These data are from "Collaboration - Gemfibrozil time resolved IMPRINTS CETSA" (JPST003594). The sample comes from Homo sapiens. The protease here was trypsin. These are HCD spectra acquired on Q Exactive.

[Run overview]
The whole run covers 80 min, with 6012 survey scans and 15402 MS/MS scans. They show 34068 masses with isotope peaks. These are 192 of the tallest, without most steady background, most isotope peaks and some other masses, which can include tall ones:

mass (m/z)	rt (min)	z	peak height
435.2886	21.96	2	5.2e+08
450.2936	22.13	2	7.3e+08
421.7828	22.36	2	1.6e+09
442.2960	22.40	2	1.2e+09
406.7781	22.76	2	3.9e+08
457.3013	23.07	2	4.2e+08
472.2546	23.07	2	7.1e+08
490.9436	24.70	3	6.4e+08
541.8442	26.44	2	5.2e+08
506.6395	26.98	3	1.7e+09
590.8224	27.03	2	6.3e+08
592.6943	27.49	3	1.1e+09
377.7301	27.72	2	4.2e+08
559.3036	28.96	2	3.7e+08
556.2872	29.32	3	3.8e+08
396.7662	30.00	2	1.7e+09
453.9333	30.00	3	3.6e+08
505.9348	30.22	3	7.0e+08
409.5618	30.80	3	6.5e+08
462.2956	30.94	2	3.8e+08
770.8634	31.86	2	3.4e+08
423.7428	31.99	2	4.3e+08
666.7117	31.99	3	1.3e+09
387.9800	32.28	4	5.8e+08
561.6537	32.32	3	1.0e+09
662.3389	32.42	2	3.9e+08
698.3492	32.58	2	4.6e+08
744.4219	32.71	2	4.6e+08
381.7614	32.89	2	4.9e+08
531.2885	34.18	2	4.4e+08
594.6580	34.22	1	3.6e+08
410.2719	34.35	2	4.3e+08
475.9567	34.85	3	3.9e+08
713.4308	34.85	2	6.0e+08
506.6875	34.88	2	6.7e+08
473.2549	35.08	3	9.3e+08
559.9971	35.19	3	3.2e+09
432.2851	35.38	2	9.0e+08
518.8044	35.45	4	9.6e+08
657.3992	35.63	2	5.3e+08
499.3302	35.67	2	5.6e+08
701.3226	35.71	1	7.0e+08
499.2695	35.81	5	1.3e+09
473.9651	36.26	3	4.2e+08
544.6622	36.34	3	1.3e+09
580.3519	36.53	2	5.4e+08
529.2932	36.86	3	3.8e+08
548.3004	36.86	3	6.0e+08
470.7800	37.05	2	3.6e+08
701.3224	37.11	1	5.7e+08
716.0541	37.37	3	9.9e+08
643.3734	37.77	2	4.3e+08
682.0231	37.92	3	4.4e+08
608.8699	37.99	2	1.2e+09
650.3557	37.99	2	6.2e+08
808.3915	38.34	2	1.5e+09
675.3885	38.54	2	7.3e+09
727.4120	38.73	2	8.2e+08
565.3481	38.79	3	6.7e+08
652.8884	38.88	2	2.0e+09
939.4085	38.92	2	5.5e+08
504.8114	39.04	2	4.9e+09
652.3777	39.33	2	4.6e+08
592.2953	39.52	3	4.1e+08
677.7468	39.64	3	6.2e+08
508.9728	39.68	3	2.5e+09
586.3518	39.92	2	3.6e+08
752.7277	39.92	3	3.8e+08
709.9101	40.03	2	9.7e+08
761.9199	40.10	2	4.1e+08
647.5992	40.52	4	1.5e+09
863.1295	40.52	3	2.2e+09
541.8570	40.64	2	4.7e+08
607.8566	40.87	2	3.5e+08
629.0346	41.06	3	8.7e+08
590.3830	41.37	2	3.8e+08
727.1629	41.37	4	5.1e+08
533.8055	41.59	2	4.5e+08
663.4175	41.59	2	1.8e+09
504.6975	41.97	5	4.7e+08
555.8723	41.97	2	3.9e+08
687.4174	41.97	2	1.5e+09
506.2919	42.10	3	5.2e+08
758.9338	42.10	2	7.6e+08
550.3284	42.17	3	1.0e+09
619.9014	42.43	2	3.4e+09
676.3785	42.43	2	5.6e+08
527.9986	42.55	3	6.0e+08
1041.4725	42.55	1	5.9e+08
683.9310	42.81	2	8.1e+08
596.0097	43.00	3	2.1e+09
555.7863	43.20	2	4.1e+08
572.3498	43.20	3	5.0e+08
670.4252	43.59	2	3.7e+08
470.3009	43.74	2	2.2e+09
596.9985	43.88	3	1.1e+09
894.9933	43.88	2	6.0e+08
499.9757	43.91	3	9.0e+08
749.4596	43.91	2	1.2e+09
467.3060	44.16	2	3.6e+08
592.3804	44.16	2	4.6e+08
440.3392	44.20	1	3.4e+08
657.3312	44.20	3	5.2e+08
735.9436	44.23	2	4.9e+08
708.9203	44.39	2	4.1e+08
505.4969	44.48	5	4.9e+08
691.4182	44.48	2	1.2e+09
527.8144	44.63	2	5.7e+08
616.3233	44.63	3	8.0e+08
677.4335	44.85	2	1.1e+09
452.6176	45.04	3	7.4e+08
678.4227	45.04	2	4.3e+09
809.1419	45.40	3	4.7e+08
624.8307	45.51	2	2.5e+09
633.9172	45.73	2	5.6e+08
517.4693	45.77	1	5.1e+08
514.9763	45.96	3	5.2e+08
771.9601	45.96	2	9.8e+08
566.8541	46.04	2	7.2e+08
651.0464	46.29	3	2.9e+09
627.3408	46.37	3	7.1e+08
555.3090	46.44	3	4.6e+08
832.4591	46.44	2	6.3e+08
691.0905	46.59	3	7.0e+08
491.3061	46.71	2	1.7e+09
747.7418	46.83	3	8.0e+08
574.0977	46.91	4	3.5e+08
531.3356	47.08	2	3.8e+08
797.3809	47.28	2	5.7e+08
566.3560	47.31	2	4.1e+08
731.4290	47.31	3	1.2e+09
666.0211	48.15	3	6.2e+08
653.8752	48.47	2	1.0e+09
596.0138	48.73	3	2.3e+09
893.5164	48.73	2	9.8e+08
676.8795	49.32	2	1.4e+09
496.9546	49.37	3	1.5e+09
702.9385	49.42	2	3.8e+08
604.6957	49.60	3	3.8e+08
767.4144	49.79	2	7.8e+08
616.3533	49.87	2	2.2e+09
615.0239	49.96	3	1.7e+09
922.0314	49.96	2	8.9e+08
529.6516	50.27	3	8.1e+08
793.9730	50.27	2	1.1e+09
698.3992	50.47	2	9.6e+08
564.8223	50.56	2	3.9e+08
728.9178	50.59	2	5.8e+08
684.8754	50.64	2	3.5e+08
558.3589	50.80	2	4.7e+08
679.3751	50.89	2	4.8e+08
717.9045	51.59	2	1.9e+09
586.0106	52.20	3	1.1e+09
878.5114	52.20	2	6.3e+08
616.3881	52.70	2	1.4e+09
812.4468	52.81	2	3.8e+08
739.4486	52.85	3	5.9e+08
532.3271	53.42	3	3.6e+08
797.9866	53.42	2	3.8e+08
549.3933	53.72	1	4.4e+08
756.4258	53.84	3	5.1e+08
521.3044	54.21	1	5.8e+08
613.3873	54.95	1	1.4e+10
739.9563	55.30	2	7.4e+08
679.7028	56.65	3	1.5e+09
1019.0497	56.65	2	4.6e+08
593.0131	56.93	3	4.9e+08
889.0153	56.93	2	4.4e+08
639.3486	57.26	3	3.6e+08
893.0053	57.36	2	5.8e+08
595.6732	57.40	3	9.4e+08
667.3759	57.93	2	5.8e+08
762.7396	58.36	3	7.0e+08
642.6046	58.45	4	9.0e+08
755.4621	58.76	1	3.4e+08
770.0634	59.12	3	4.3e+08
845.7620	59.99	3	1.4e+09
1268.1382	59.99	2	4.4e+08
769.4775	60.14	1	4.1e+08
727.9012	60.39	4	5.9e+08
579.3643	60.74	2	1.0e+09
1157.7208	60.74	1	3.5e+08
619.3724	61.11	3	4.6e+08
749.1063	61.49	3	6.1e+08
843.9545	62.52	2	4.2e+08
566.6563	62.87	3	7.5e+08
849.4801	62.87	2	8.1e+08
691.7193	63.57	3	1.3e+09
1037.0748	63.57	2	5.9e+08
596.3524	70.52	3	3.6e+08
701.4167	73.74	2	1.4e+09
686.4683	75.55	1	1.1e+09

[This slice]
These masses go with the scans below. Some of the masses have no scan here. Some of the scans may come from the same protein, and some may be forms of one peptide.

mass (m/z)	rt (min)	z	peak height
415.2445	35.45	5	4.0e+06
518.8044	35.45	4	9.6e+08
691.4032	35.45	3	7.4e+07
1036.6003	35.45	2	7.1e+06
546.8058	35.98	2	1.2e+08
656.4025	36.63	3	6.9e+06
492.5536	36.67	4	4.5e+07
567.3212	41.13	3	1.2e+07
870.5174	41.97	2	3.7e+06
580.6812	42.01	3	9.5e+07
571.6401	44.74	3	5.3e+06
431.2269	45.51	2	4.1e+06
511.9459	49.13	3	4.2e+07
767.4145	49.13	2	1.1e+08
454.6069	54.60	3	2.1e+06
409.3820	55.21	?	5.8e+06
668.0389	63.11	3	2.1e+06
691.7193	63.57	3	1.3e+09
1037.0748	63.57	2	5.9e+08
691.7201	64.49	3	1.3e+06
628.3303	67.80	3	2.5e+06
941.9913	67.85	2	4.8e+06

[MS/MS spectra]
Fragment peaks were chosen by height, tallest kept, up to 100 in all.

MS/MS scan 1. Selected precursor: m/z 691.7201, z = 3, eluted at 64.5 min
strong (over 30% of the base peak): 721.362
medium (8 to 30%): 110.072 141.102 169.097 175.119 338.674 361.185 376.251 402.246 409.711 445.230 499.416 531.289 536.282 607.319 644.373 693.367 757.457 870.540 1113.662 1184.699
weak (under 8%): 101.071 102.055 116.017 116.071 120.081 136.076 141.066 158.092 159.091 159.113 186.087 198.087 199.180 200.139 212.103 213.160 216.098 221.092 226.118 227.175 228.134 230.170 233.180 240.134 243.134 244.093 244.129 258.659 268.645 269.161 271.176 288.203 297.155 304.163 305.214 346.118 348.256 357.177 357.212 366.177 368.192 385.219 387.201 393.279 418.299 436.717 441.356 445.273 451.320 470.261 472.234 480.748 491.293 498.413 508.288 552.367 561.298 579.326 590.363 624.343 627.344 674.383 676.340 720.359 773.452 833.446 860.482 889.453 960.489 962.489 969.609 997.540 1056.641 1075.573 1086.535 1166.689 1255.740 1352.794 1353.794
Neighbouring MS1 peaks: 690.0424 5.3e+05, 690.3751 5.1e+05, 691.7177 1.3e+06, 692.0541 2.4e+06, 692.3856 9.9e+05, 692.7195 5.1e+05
Putative peptide: [TMTpro]-AC[Carbamidomethyl]ANPAAGSVILLENLR, 0.99
Peak annotations: b4 (721.36) | y7 (870.54) | b2 (536.28) | b3 (607.32) | y6 (757.46) | y1 (175.12) | b1 (376.25) | y11 (1184.70) | y10 (1113.66) | y5 (644.37) | internal PA (169.10) | internal PA-CO (141.10) | y3 (402.25) | y4 (531.29) | a4 (693.37) | y8 (969.61) | internal PAA (240.13) | internal AN (186.09) | internal IL (227.18) | internal PAAG (297.16) | intact tag (305.21) | y9 (1056.64) | internal IL-CO (199.18) | y3-NH3 (385.22) | y1-NH3 (158.09) | a3 (579.33) | internal LEN (357.18) | b9-H2O (1086.54) | y2 (288.20) | internal GSV-H2O (226.12) | y12 (1255.74) | b6 (889.45) | y2-NH3 (271.18) | internal EN (244.09) | a2 (508.29) | internal LE (243.13) | internal NL-CO (200.14) | a1 (348.26) | imm E (102.06) | internal NL (228.13) | internal GSVI (357.21) | y13 13C (1353.79) | internal VI (213.16) | internal C[Carbamidomethyl]AN (346.12) | b7 (960.49) | internal NP (212.10) | y13 (1352.79) | internal GSV (244.13) | internal LLEN (470.26) | y5-NH3 (627.34) | internal AGS-H2O (198.09) | y11-H2O (1166.69) | internal AGS (216.10)

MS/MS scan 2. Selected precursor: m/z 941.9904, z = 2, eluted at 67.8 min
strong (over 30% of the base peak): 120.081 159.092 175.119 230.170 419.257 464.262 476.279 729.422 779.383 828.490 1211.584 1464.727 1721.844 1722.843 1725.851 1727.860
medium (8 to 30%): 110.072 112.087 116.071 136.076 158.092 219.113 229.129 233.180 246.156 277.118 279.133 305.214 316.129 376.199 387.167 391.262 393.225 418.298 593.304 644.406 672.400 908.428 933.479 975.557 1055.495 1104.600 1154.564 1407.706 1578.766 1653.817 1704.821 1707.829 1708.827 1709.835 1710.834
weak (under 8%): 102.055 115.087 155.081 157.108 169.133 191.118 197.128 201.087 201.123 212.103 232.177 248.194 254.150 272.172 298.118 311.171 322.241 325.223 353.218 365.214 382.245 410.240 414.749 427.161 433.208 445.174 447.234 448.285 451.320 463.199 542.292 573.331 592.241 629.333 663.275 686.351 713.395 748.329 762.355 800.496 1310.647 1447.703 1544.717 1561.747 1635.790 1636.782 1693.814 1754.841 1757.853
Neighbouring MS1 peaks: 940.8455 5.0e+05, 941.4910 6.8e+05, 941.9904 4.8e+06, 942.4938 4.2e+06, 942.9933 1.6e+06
Putative peptide: [TMTpro]-NGPVGVFEWEAFAR, 0.99
Peak annotations: y4 (464.26) | y6 (779.38) | y1 (175.12) | b1 (419.26) | y13 (1464.73) | imm F (120.08) | b6 (828.49) | b5 (729.42) | imm W (159.09) | b2 (476.28) | y10 (1211.58) | b8 (1104.60) | y12 (1407.71) | b4 (672.40) | intact tag (305.21) | y8 (1055.50) | a4 (644.41) | a1 (391.26) | y2-NH3 (229.13) | y5 (593.30) | y1-NH3 (158.09) | y7 (908.43) | internal FE (277.12) | y3 (393.23) | b7 (975.56) | internal EW (316.13) | y2 (246.16) | y3-NH3 (376.20) | precursor-NH3^2 (933.48) | internal WEA (387.17) | internal AF (219.11) | imm R-NH3 (112.09) | y9 (1154.56) | internal PV-CO (169.13) | internal GPV (254.15) | y4-NH3 (447.23) | b3 (573.33) | a6 (800.50) | y11 (1310.65) | y6-NH3 (762.36) | internal EW-H2O (298.12) | internal AF-CO (191.12) | internal GP (155.08) | internal FEW (463.20) | internal PVGV (353.22) | a2 (448.29) | imm E (102.06) | internal EA (201.09) | internal GVFE (433.21) | internal FEWE (592.24) | internal PV (197.13) | internal GPVG (311.17) | internal EWE-H2O (427.16) | internal PVGVFE (629.33) | y1-H2O (157.11) | internal EWE (445.17) | y13-NH3 (1447.70)

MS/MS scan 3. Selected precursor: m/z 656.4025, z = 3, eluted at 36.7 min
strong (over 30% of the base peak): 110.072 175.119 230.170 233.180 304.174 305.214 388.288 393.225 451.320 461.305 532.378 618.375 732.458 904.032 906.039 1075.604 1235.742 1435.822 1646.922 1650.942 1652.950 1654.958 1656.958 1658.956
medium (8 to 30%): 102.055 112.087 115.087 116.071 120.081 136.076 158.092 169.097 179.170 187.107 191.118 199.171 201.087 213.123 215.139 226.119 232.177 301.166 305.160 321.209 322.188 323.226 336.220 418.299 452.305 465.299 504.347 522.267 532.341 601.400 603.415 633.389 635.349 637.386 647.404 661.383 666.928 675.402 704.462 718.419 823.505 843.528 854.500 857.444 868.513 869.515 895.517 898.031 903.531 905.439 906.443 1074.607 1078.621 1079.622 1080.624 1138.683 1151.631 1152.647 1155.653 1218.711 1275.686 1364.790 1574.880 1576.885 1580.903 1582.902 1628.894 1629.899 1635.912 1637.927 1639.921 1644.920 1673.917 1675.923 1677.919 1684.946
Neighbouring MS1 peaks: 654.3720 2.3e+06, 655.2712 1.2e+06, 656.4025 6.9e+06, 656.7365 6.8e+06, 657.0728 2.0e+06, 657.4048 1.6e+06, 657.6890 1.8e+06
Putative peptide: VK[TMTpro]AEPAK[TMTpro]IEAFR, 0.99
Peak annotations: y1 (175.12) | y8 (1235.74) | y3 (393.23) | intact tag (305.21) | y2-H2O (304.17) | b4 (732.46) | y10 (1435.82) | y8^2 (618.38) | b2 (532.38) | b3 (603.42) | y5 (635.35) | imm E (102.06) | y9 (1364.79) | y4 (522.27) | y1-NH3 (158.09) | b7^2 (666.93) | imm F (120.08) | internal PAK[TMTpro]IE (843.53) | internal PAK[TMTpro] (601.40) | imm R-NH3 (112.09) | y8-NH3 (1218.71) | y2 (322.19) | y10^2 (718.42) | a4 (704.46) | y7 (1138.68) | internal K[TMTpro]AE (633.39) | y2-NH3 (305.16) | b10^2 (823.51)

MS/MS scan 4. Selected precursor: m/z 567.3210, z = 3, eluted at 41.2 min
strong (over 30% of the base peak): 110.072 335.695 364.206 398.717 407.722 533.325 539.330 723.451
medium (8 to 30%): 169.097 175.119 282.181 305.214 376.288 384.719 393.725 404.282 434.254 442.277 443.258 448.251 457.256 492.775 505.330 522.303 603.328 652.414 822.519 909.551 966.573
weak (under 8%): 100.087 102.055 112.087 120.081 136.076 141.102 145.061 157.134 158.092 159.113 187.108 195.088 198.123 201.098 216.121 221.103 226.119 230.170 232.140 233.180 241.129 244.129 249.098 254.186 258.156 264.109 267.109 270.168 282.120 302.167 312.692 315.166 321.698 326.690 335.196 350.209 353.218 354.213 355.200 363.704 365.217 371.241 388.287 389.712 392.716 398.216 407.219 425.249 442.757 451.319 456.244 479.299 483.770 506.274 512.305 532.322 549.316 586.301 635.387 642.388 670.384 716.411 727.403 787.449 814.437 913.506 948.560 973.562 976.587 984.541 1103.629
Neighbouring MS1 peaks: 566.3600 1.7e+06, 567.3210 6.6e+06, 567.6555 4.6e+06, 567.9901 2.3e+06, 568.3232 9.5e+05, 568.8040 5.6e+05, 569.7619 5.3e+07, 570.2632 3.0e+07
Putative peptide: [TMTpro]-VEHGSVALPAIM[Oxidation]R, 0.99
Peak annotations: imm H (110.07) | y5-CH4SO (539.33) | b2 (533.33) | b5^2 (407.72) | b3^2 (335.70) | b5-H2O^2 (398.72) | b4^2 (364.21) | y7-CH4SO (723.45) | b1 (404.28) | y10-CH4SO (966.57) | y1 (175.12) | internal PA (169.10) | y6-CH4SO (652.41) | b6-H2O^2 (448.25) | y5 (603.33) | y9-CH4SO (909.55) | y8-CH4SO (822.52) | b6^2 (457.26) | internal ALP (282.18) | a2 (505.33) | b7^2 (492.78) | a1 (376.29) | y4-CH4SO (442.28) | intact tag (305.21) | b3 (670.38) | internal PA-CO (141.10) | internal HG (195.09) | y7 (787.45) | internal EH (267.11) | y5^2 (302.17) | y3-CH4SO (371.24) | y1-NH3 (158.09) | y5-CH4SO^2 (270.17) | a3 (642.39) | y4 (506.27) | y2-CH4SO (258.16) | b5 (814.44) | b3-H2O^2 (326.69) | internal HGS-H2O (264.11) | imm E (102.06) | internal GSV (244.13) | b7-H2O^2 (483.77) | internal GSV-H2O (226.12) | internal EH-H2O (249.10) | y6 (716.41) | internal HGS (282.12) | imm R-NH3 (112.09) | b7 (984.54) | b4-H2O^2 (355.20) | internal GS (145.06) | b6 (913.51) | y5-NH3 (586.30) | y11-CH4SO (1103.63) | internal ALPA (353.22) | internal SV (187.11) | b4 (727.40) | b8^2 (549.32) | internal SV-CO (159.11) | internal GSVA (315.17)

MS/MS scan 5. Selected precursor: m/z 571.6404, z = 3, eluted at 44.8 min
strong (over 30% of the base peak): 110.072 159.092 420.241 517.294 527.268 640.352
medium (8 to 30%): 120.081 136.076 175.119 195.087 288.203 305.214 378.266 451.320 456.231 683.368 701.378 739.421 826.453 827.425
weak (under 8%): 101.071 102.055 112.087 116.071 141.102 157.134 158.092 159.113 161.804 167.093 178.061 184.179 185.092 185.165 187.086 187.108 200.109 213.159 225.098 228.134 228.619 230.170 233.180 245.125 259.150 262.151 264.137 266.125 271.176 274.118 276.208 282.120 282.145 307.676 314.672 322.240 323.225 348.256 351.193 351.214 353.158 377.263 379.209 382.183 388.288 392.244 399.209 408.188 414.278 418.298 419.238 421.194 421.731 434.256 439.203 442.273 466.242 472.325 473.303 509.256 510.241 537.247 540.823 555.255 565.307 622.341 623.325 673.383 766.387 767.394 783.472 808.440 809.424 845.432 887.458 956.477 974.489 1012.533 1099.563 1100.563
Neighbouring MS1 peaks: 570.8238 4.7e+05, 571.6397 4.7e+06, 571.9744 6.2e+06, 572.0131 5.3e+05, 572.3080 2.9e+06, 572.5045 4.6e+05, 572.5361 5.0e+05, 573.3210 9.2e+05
Putative peptide: [TMTpro]-DPPSWSVLAGHSR, 0.99
Peak annotations: b1 (420.24) | imm W (159.09) | y5 (527.27) | y6 (640.35) | b2 (517.29) | imm H (110.07) | y8 (826.45) | y4 (456.23) | y1 (175.12) | b4 (701.38) | y7 (739.42) | b4-H2O (683.37) | internal GH (195.09) | intact tag (305.21) | internal GH-CO (167.09) | b6-H2O (956.48) | internal SV-CO (159.11) | y2 (262.15) | internal AGH (266.13) | y5-NH3 (510.24) | y4-NH3 (439.20) | y3-NH3 (382.18) | internal PPS (282.15) | y1-NH3 (158.09) | y5^2 (264.14) | internal HS (225.10) | y9 (1012.53) | y6-NH3 (623.33) | a4 (673.38) | internal PS (185.09) | internal SV (187.11) | y3 (399.21) | internal LAGH (379.21) | y10 13C (1100.56) | y10 (1099.56) | internal AGHS (353.16) | imm R-NH3 (112.09) | internal GHS (282.12) | y3^2 (200.11) | b6 (974.49) | internal SW (274.12) | y6-H2O (622.34) | y5-H2O (509.26) | y8-NH3 (809.42) | y2-NH3 (245.13) | internal PPSWS (555.26) | y8-H2O (808.44) | internal VL-CO (185.17) | b5 (887.46) | y4^2 (228.62) | a1 (392.24) | internal VL (213.16)

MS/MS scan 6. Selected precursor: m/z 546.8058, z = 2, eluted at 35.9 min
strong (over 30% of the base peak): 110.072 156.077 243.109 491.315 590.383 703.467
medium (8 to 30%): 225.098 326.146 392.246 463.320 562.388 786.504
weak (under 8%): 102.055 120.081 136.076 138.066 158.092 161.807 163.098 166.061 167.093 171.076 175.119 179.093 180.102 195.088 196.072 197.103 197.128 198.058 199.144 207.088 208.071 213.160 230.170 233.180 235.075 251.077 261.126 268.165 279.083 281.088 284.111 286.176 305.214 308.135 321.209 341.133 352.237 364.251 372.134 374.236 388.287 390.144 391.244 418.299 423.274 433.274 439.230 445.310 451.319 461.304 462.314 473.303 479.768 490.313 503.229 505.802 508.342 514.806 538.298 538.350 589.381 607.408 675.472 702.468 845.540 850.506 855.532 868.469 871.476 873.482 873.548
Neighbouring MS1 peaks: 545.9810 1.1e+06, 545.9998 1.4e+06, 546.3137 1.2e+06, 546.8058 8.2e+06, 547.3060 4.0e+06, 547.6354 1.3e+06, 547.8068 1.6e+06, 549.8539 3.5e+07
Putative peptide: [TMTpro]-SVVLM[Oxidation]SH, 0.99
Peak annotations: y1 (156.08) | imm H (110.07) | b3 (590.38) | b2 (491.32) | b4 (703.47) | y2 (243.11) | b1 (392.25) | y2-H2O (225.10) | a3 (562.39) | a2 (463.32) | y3-CH4SO (326.15) | b5-CH4SO (786.50) | intact tag (305.21) | y4-CH4SO (439.23) | y3 (390.14) | b2-H2O (473.30) | a4 (675.47) | precursor-CH4SO^2 (514.81) | a1 (364.25) | b5 (850.51) | y5-CH4SO (538.30) | y4 (503.23) | y3-H2O (372.13) | internal M[Oxidation]S (235.08) | internal VL (213.16) | internal VV (199.14) | y1-H2O (138.07) | internal LM[Oxidation] (261.13)

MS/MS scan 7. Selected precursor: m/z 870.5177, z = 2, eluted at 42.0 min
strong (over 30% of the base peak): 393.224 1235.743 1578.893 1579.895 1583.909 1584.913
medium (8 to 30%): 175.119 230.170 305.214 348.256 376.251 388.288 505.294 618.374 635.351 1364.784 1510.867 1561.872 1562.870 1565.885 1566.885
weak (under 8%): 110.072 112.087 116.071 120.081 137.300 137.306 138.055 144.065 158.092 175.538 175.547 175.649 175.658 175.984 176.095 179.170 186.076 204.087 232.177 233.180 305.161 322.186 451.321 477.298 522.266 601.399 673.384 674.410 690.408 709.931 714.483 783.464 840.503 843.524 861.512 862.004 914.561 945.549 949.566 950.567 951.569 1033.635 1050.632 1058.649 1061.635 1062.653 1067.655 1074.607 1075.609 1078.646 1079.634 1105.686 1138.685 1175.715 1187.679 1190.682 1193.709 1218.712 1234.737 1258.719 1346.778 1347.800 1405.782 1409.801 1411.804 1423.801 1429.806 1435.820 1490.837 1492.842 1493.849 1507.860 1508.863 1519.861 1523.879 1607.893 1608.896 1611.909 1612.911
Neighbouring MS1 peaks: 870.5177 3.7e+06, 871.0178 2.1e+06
Compared with scan 3, the neutral mass is about 227.16 Da lighter. Recurring here: that scan's y2, y3, y4, y5, y7, y8, y8^2 and y9. Moved by the same mass, divided by the ion's charge: that scan's b3 to 376.25 (b1 here), b4 to 505.29 (b2 here), b10^2 to 709.93 (b8^2 here).
Putative peptide: [TMTpro]-AEPAK[TMTpro]IEAFR, 0.99
Peak annotations: y8 (1235.74) | y3 (393.22) | y1 (175.12) | b2 (505.29) | b1 (376.25) | intact tag (305.21) | a1 (348.26) | y9 (1364.78) | y8^2 (618.37) | y5 (635.35) | precursor-NH3^2 (862.00) | y8-NH3 (1218.71) | a2 (477.30) | internal PAK[TMTpro]IE (843.52) | y4 (522.27) | internal PAK[TMTpro] (601.40) | b4 (673.38) | b5 (1105.69) | internal PAK[TMTpro]IEA (914.56) | b7 (1347.80) | y6 (1067.66) | y2 (322.19) | internal PAK[TMTpro]I (714.48) | imm F (120.08) | b7^2 (674.41) | y1-NH3 (158.09) | imm R-NH3 (112.09) | y7 (1138.69) | y6-NH3 (1050.63) | precursor-H2O^2 (861.51) | y9-H2O (1346.78) | b8^2 (709.93) | b9^2 (783.46) | y2-NH3 (305.16)

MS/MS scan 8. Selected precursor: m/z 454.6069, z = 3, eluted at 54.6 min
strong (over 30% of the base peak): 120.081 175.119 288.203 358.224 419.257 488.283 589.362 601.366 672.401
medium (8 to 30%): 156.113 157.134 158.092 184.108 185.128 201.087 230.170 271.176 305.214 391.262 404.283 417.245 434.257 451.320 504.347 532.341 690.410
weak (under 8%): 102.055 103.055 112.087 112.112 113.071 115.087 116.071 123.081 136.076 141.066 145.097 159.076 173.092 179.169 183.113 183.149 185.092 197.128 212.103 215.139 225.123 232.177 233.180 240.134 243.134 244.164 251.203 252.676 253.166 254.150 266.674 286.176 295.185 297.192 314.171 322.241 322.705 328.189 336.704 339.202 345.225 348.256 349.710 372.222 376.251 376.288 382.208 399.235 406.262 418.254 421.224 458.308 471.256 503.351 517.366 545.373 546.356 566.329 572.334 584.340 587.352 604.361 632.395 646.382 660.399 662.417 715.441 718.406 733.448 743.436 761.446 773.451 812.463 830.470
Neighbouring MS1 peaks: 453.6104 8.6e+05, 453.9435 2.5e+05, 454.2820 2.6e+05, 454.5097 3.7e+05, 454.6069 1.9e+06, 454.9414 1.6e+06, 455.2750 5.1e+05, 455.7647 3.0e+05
Putative peptide: [TMTpro]-NLGTALAELR, 0.99
Peak annotations: b1 (419.26) | y4 (488.28) | y2 (288.20) | y5 (601.37) | b3 (589.36) | y1 (175.12) | y6 (672.40) | b2 (532.34) | y2-NH3 (271.18) | y3 (417.25) | b4 (690.41) | intact tag (305.21) | y1-NH3 (158.09) | internal AL-CO (157.13) | internal AL (185.13) | a1 (391.26) | a2 (504.35) | internal AE (201.09) | b5 (761.45) | y6^2 (336.70) | imm E (102.06) | y7 (773.45) | internal LAE (314.17) | y8-H2O (812.46) | internal TA (173.09) | b5-H2O (743.44) | internal GT-H2O (141.07) | internal EL-CO (215.14) | y4-NH3 (471.26) | internal TA-CO (145.10) | a4 (662.42) | imm R-NH3 (112.09) | a5 (733.45) | y3-H2O (399.24) | internal GT (159.08) | internal EL (243.13) | internal EL-H2O (225.12) | b3-NH3 (572.33) | y6-NH3^2 (328.19) | y5-NH3 (584.34) | y8 (830.47) | internal TAL (286.18)

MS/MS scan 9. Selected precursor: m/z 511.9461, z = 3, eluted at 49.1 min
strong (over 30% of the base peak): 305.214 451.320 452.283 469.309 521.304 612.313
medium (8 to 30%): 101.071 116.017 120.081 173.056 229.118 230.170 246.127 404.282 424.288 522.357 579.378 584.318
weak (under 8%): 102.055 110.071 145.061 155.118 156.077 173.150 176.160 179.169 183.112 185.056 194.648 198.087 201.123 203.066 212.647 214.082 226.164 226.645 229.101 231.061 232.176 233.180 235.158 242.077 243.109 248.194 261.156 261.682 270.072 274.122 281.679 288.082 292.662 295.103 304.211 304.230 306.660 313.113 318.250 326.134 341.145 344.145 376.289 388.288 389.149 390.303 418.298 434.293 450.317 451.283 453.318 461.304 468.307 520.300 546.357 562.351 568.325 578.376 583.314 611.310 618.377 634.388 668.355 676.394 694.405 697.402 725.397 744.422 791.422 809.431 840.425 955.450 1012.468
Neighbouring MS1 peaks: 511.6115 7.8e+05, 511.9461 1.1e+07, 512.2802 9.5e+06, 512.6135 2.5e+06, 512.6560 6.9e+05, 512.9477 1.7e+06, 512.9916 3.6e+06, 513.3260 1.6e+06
Putative peptide: [TMTpro]-FC[Carbamidomethyl]LDN[Deamidated]GAK[TMTpro], 0.99
Peak annotations: y1 (451.32) | b1 (452.28) | b2 (612.31) | intact tag (305.21) | a2 (584.32) | y3 (579.38) | a1 (424.29) | y2 (522.36) | imm F (120.08) | internal N[Deamidated]G (173.06) | internal C[Carbamidomethyl]L-CO (246.13) | internal LD (229.12) | internal DN[Deamidated] (231.06) | y4 (694.41) | b3 (725.40) | a3 (697.40) | internal DN[Deamidated]G (288.08) | b4 (840.43) | internal N[Deamidated]G-CO (145.06) | y5 (809.43) | internal DN[Deamidated]-CO (203.07) | internal C[Carbamidomethyl]LD (389.15) | y5-H2O (791.42) | internal LDN[Deamidated] (344.15) | y4-H2O (676.39) | internal C[Carbamidomethyl]L (274.12) | b5 (955.45) | internal LD-CO (201.12) | y3-NH3 (562.35) | b6 (1012.47) | y2^2 (261.68) | y1^2 (226.16) | y1-NH3 (434.29) | y3-NH3^2 (281.68)

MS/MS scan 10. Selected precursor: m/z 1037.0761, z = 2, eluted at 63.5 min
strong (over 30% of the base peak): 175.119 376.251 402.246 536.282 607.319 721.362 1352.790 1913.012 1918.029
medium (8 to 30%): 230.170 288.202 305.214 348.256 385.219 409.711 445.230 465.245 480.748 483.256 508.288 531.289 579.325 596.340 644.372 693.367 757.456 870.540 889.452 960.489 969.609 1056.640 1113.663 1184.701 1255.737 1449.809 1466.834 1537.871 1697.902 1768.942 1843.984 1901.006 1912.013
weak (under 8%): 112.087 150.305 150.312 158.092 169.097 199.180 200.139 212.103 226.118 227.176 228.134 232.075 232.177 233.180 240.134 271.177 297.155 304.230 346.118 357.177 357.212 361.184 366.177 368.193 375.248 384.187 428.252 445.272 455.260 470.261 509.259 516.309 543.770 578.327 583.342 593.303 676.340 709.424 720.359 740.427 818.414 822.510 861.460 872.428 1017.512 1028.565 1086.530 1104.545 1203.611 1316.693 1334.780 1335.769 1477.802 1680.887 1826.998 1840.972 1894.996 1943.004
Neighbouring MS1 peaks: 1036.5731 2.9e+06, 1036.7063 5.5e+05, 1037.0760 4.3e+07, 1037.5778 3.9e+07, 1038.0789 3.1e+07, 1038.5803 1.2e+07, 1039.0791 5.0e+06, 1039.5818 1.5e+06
The same neutral mass as scan 1, at another charge. Recurring here: that scan's y6, y7, y8, y9, y10, y11, y12 and y13.
Putative peptide: [TMTpro]-AC[Carbamidomethyl]ANPAAGSVILLENLR, 0.99
Peak annotations: y13 (1352.79) | b4 (721.36) | b1 (376.25) | b2 (536.28) | y1 (175.12) | y3 (402.25) | b3 (607.32) | a1 (348.26) | y11 (1184.70) | y16 (1697.90) | y14 (1466.83) | y10 (1113.66) | a2 (508.29) | a4 (693.37) | intact tag (305.21) | y15 (1537.87) | a3 (579.33) | b6 (889.45) | y6 (757.46) | y5 (644.37) | y3-NH3 (385.22) | y7 (870.54) | y4 (531.29) | y12 (1255.74) | y2 (288.20) | b7 (960.49) | y14-NH3 (1449.81) | y9 (1056.64) | internal PAAGSV (483.26) | y8 (969.61) | internal PAAGS (384.19) | y1-NH3 (158.09) | precursor-NH3^2 (1028.57) | b11 (1316.69) | y13-NH3 (1335.77) | b5 (818.41) | internal PAAG (297.16) | internal C[Carbamidomethyl]AN (346.12) | b9-H2O (1086.53) | imm R-NH3 (112.09) | internal PAA (240.13) | b10 (1203.61) | b9 (1104.55) | a6 (861.46) | internal IL (227.18) | y2-NH3 (271.18) | internal LEN (357.18) | b6-NH3 (872.43) | b8 (1017.51) | internal NL-CO (200.14) | internal PA (169.10) | internal GSVI (357.21) | y13-H2O (1334.78) | internal NL (228.13) | internal LLEN (470.26) | y16-NH3 (1680.89) | y6-NH3 (740.43) | internal IL-CO (199.18) | internal C[Carbamidomethyl]A (232.08) | internal NP (212.10)

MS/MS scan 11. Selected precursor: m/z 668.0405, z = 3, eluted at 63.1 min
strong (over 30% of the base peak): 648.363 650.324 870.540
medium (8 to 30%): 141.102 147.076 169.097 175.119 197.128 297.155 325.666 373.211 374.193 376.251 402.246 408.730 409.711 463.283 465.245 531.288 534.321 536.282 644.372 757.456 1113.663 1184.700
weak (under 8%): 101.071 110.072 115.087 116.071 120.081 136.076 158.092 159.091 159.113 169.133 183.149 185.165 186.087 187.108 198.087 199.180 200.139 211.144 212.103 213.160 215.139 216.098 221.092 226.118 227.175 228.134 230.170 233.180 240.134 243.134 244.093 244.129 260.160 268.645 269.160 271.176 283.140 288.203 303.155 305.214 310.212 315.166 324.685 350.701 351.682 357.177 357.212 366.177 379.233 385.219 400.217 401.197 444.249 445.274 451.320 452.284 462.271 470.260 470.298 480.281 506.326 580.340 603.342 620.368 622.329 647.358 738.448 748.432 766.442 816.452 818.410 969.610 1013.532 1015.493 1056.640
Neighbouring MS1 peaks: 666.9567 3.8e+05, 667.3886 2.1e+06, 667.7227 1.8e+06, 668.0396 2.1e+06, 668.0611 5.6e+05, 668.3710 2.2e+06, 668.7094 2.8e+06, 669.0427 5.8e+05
Against scan 10, this peptide measures about 71.04 Da lighter. Recurring here: scan 10's y4, y5, y6, y7, y8, y9, y10 and y11. Moved by the same mass: that scan's b2 to 465.25 (b1 here), b3 to 536.28 (b2 here), b4 to 650.32 (b3 here), b6 to 818.41 (b5 here).
Putative peptide: [TMTpro]-C[Carbamidomethyl]ANPAAGSVILLENLR, 0.99
Peak annotations: b3 (650.32) | y7 (870.54) | y6 (757.46) | y5 (644.37) | y1 (175.12) | y11 (1184.70) | y10 (1113.66) | b1 (465.25) | y3 (402.25) | y4 (531.29) | internal PAAG (297.16) | b2 (536.28) | internal PAA (240.13) | intact tag (305.21) | y3-NH3 (385.22) | y8 (969.61) | internal LEN (357.18) | y9 (1056.64) | y2 (288.20) | internal GSV-H2O (226.12) | y2-NH3 (271.18) | y1-NH3 (158.09) | internal ANP (283.14) | a3 (622.33) | internal AGS-H2O (198.09) | b8-H2O (1015.49) | y6^2 (379.23) | internal LLEN (470.26) | b5 (818.41) | internal GSVI (357.21) | internal GSV (244.13) | internal AGSV (315.17) | internal AGS (216.10)

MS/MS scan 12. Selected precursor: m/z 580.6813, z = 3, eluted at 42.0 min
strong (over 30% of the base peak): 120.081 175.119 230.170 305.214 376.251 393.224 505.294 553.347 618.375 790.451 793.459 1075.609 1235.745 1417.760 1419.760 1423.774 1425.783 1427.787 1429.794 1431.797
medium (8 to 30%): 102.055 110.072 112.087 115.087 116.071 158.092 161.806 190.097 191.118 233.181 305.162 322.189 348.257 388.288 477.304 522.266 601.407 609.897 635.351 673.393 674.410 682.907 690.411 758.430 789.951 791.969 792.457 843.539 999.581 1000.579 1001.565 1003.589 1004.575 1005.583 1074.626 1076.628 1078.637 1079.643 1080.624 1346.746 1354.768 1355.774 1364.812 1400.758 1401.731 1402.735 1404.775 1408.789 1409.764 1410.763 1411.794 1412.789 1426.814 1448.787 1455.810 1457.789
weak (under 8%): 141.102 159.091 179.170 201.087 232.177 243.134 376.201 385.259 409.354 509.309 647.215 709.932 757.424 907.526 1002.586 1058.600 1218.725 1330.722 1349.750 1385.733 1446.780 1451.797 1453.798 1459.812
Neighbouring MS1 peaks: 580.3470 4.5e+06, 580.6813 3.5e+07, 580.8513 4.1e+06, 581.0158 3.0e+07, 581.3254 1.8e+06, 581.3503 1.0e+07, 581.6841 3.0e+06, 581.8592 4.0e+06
Same neutral mass as scan 7, at another charge and at about the same time. Shared peaks include scan 7's b8^2, y1, y2, y3, y4, y5, y8 and y8^2.
Putative peptide: [TMTpro]-AEPAK[TMTpro]IEAFR, 0.99
Peak annotations: y1 (175.12) | y3 (393.22) | b2 (505.29) | b1 (376.25) | b5^2 (553.35) | imm F (120.08) | y8 (1235.75) | intact tag (305.21) | y8^2 (618.38) | imm R-NH3 (112.09) | y5 (635.35) | y1-NH3 (158.09) | b7^2 (674.41) | y4 (522.27) | a1 (348.26) | y2 (322.19) | y2-NH3 (305.16) | a2 (477.30) | imm E (102.06) | y3-NH3 (376.20) | y8-NH3 (1218.73) | b8^2 (709.93)

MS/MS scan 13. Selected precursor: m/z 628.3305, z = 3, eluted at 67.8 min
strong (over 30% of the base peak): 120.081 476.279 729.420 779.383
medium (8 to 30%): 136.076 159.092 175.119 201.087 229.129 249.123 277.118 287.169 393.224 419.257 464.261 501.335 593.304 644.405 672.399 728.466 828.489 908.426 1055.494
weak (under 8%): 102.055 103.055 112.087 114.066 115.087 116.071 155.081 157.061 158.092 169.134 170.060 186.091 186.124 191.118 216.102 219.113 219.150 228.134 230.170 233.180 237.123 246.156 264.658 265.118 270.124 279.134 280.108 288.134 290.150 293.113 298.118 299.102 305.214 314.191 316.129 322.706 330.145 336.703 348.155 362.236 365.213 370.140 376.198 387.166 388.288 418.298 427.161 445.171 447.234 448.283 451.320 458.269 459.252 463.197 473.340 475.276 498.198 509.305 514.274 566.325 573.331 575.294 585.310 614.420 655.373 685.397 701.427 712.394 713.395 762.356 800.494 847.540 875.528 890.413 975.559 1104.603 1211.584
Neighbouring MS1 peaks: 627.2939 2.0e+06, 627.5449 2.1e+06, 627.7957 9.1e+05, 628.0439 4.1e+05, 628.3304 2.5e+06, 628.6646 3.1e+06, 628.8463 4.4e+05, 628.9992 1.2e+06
The same neutral mass as scan 2, in a different charge state and at about the same time. Shared peaks include scan 2's y2, y3, y4, y5, y6, y7, y8 and y10.
Putative peptide: [TMTpro]-NGPVGVFEWEAFAR, 0.99
Peak annotations: imm F (120.08) | b2 (476.28) | b5 (729.42) | y6 (779.38) | imm W (159.09) | y4 (464.26) | y1 (175.12) | y5 (593.30) | y8 (1055.49) | b4 (672.40) | y7 (908.43) | b1 (419.26) | b6 (828.49) | a4 (644.41) | internal FE (277.12) | internal FE-CO (249.12) | y2-NH3 (229.13) | y3 (393.22) | internal EA (201.09) | internal EW (316.13) | y2 (246.16) | a6 (800.49) | imm E (102.06) | intact tag (305.21) | y1-NH3 (158.09) | internal EW-H2O (298.12) | y3-NH3 (376.20) | internal WEA (387.17) | internal AF (219.11) | y10 (1211.58) | internal AF-CO (191.12) | internal EWE-H2O (427.16) | b5-NH3 (712.39) | y7-H2O (890.41) | internal EW-CO (288.13) | imm R-NH3 (112.09) | b3 (573.33) | internal GP (155.08) | b8 (1104.60) | a2 (448.28) | internal EWE (445.17) | y4-NH3 (447.23) | y5-H2O (575.29) | b7 (975.56) | b2-H2O (458.27) | internal EAF-H2O (330.15) | internal AFA (290.15) | internal EAF (348.16) | internal FEW (463.20) | b2-NH3 (459.25) | b4-NH3 (655.37) | y6-NH3 (762.36) | a5 (701.43)

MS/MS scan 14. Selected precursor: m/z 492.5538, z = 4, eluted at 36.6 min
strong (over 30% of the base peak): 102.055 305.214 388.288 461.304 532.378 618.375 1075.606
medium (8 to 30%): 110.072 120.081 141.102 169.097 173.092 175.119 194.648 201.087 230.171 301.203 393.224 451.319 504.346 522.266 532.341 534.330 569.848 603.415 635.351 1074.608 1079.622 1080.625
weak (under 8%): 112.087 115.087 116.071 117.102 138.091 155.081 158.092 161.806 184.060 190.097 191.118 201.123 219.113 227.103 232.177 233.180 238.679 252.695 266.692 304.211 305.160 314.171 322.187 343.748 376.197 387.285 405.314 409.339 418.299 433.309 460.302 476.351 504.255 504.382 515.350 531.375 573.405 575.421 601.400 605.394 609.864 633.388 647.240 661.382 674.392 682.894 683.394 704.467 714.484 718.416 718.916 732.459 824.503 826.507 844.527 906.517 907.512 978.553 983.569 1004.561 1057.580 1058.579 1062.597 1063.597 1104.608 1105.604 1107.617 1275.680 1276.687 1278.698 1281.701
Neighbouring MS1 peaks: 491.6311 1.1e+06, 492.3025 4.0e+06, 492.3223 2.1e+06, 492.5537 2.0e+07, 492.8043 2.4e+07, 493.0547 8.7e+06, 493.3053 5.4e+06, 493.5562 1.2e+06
The same neutral mass as scan 3, at another charge and at about the same time. The peaks in common include scan 3's b4, y1, y2, y3, y4, y5, y8^2 and y10^2.
Putative peptide: VK[TMTpro]AEPAK[TMTpro]IEAFR, 0.99
Peak annotations: intact tag (305.21) | b2 (532.38) | y8^2 (618.38) | imm E (102.06) | b3 (603.42) | y1 (175.12) | y3 (393.22) | y4 (522.27) | y5 (635.35) | y7^2 (569.85) | imm F (120.08) | y6^2 (534.33) | b2-NH3 (515.35) | internal K[TMTpro]AE (633.39) | y2-NH3 (305.16) | internal PAK[TMTpro] (601.40) | y1-NH3 (158.09) | b4 (732.46) | b2^2 (266.69) | a2 (504.38) | y10^2 13C (718.92) | imm R-NH3 (112.09) | y2 (322.19) | a3 (575.42) | y9^2 13C (683.39) | y4-H2O (504.26) | y9^2 (682.89) | y8-NH3^2 (609.86) | y3-NH3 (376.20) | internal IEA (314.17) | y10^2 (718.42) | a4 (704.47) | internal PAK[TMTpro]I (714.48)

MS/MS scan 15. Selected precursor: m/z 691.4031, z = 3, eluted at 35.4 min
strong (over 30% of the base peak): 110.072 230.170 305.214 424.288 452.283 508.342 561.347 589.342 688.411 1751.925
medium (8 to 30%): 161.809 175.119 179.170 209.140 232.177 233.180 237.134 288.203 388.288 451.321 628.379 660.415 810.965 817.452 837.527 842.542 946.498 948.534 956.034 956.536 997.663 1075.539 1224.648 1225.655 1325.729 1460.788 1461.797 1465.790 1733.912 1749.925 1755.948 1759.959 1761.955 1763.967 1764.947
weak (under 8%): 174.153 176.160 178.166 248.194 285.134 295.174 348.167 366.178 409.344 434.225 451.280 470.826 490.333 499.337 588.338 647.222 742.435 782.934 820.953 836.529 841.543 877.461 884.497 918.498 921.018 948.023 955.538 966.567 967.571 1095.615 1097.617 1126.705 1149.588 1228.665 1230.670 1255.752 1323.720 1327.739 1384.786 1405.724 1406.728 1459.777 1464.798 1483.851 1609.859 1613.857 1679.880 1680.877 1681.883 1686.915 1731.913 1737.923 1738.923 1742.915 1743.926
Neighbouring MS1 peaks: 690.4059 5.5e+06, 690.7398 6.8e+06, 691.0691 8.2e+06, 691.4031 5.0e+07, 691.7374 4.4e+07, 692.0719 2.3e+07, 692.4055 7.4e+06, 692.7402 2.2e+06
Putative peptide: [TMTpro]-FHVEEEGK[TMTpro]GK[TMTpro], 0.99
Peak annotations: b1 (452.28) | b2 (589.34) | intact tag (305.21) | imm H (110.07) | a1 (424.29) | y2 (508.34) | b3 (688.41) | a2 (561.35) | b4 (817.45) | a3 (660.42) | b6 (1075.54) | y1 (451.32) | b5 (946.50) | internal HV-CO (209.14) | internal HV (237.13) | y4 (997.66) | y9^2 (810.97) | y6^2 (628.38) | y4^2 (499.34) | y7 (1384.79) | internal HVE-H2O (348.17) | y8^2 (742.44) | y6 (1255.75) | b8^2 (782.93) | y8 (1483.85) | a5 (918.50) | b2^2 (295.17) | y3^2 (470.83) | y2-H2O (490.33) | internal HVE (366.18) | y5 (1126.71)

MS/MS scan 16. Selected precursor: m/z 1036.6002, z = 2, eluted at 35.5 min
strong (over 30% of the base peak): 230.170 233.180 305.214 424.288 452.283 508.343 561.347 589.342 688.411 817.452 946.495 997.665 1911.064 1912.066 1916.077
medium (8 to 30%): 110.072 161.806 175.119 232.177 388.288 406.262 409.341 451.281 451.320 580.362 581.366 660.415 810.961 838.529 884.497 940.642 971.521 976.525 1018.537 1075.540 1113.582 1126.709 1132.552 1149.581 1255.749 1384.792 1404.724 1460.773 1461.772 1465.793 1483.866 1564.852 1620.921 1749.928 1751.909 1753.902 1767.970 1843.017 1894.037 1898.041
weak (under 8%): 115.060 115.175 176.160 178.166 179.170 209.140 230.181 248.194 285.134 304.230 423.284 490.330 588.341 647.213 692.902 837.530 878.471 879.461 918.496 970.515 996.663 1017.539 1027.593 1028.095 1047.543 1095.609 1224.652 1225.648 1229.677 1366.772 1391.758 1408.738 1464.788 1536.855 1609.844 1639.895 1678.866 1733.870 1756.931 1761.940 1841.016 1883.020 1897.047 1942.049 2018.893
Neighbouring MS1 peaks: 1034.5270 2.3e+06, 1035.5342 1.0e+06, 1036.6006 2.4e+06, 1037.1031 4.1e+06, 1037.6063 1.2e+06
Same neutral mass as scan 15, at another charge and at about the same time. The peaks in common include that scan's y1, y2, y4, y5, y6, y7, y8 and y9^2.
Putative peptide: [TMTpro]-FHVEEEGK[TMTpro]GK[TMTpro], 0.99
Peak annotations: b2 (589.34) | b1 (452.28) | intact tag (305.21) | a1 (424.29) | y4 (997.67) | b3 (688.41) | b4 (817.45) | b5 (946.50) | a2 (561.35) | y2 (508.34) | y7 (1384.79) | y1 (451.32) | b6 (1075.54) | y9 (1620.92) | y5 (1126.71) | a3 (660.42) | y8 (1483.87) | y6 (1255.75) | y9^2 (810.96) | y3 (940.64) | imm H (110.07) | b8 (1564.85) | b7 (1132.55) | y2-H2O (490.33) | precursor-NH3^2 (1028.10) | y7^2 (692.90) | a6 (1047.54) | y7-H2O (1366.77) | a5 (918.50) | precursor-H2O^2 (1027.59)

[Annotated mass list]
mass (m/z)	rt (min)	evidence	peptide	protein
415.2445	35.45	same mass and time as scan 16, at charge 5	[TMTpro]-FHVEEEGK[TMTpro]GK[TMTpro]	PGK1
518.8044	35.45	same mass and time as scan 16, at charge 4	[TMTpro]-FHVEEEGK[TMTpro]GK[TMTpro]	PGK1
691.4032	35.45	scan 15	[TMTpro]-FHVEEEGK[TMTpro]GK[TMTpro]	PGK1
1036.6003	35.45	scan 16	[TMTpro]-FHVEEEGK[TMTpro]GK[TMTpro]	PGK1
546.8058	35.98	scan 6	[TMTpro]-SVVLM[Oxidation]SH	PGK1
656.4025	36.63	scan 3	VK[TMTpro]AEPAK[TMTpro]IEAFR	PGK1
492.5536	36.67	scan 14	VK[TMTpro]AEPAK[TMTpro]IEAFR	PGK1
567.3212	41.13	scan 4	[TMTpro]-VEHGSVALPAIM[Oxidation]R	TLN1
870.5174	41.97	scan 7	[TMTpro]-AEPAK[TMTpro]IEAFR	PGK1
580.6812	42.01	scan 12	[TMTpro]-AEPAK[TMTpro]IEAFR	PGK1
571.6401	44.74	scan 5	[TMTpro]-DPPSWSVLAGHSR	TLN1
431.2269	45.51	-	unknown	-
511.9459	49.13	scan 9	[TMTpro]-FC[Carbamidomethyl]LDN[Deamidated]GAK[TMTpro]	PGK1
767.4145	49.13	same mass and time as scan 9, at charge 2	[TMTpro]-FC[Carbamidomethyl]LDN[Deamidated]GAK[TMTpro]	PGK1
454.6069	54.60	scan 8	[TMTpro]-NLGTALAELR	TLN1
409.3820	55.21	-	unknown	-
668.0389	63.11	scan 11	[TMTpro]-C[Carbamidomethyl]ANPAAGSVILLENLR	PGK1
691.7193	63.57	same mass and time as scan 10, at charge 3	[TMTpro]-AC[Carbamidomethyl]ANPAAGSVILLENLR	PGK1
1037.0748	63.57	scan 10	[TMTpro]-AC[Carbamidomethyl]ANPAAGSVILLENLR	PGK1
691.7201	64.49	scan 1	[TMTpro]-AC[Carbamidomethyl]ANPAAGSVILLENLR	PGK1
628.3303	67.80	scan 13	[TMTpro]-NGPVGVFEWEAFAR	PGK1
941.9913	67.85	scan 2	[TMTpro]-NGPVGVFEWEAFAR	PGK1

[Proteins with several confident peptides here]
- Scans 1, 2, 3, 6, 7, 9, 10, 11, 12, 13, 14, 15 and 16: 8 peptides of Phosphoglycerate kinase 1 (PGK1, P00558). These scans cover residues 49-63, 107-133, 140-151 and 337-350 of its 417 residues.
- Scans 4, 5 and 8: 3 peptides of Talin-1 (TLN1, Q9Y490). These scans cover residues 442-454, 1026-1035 and 1626-1638 of its 2541 residues.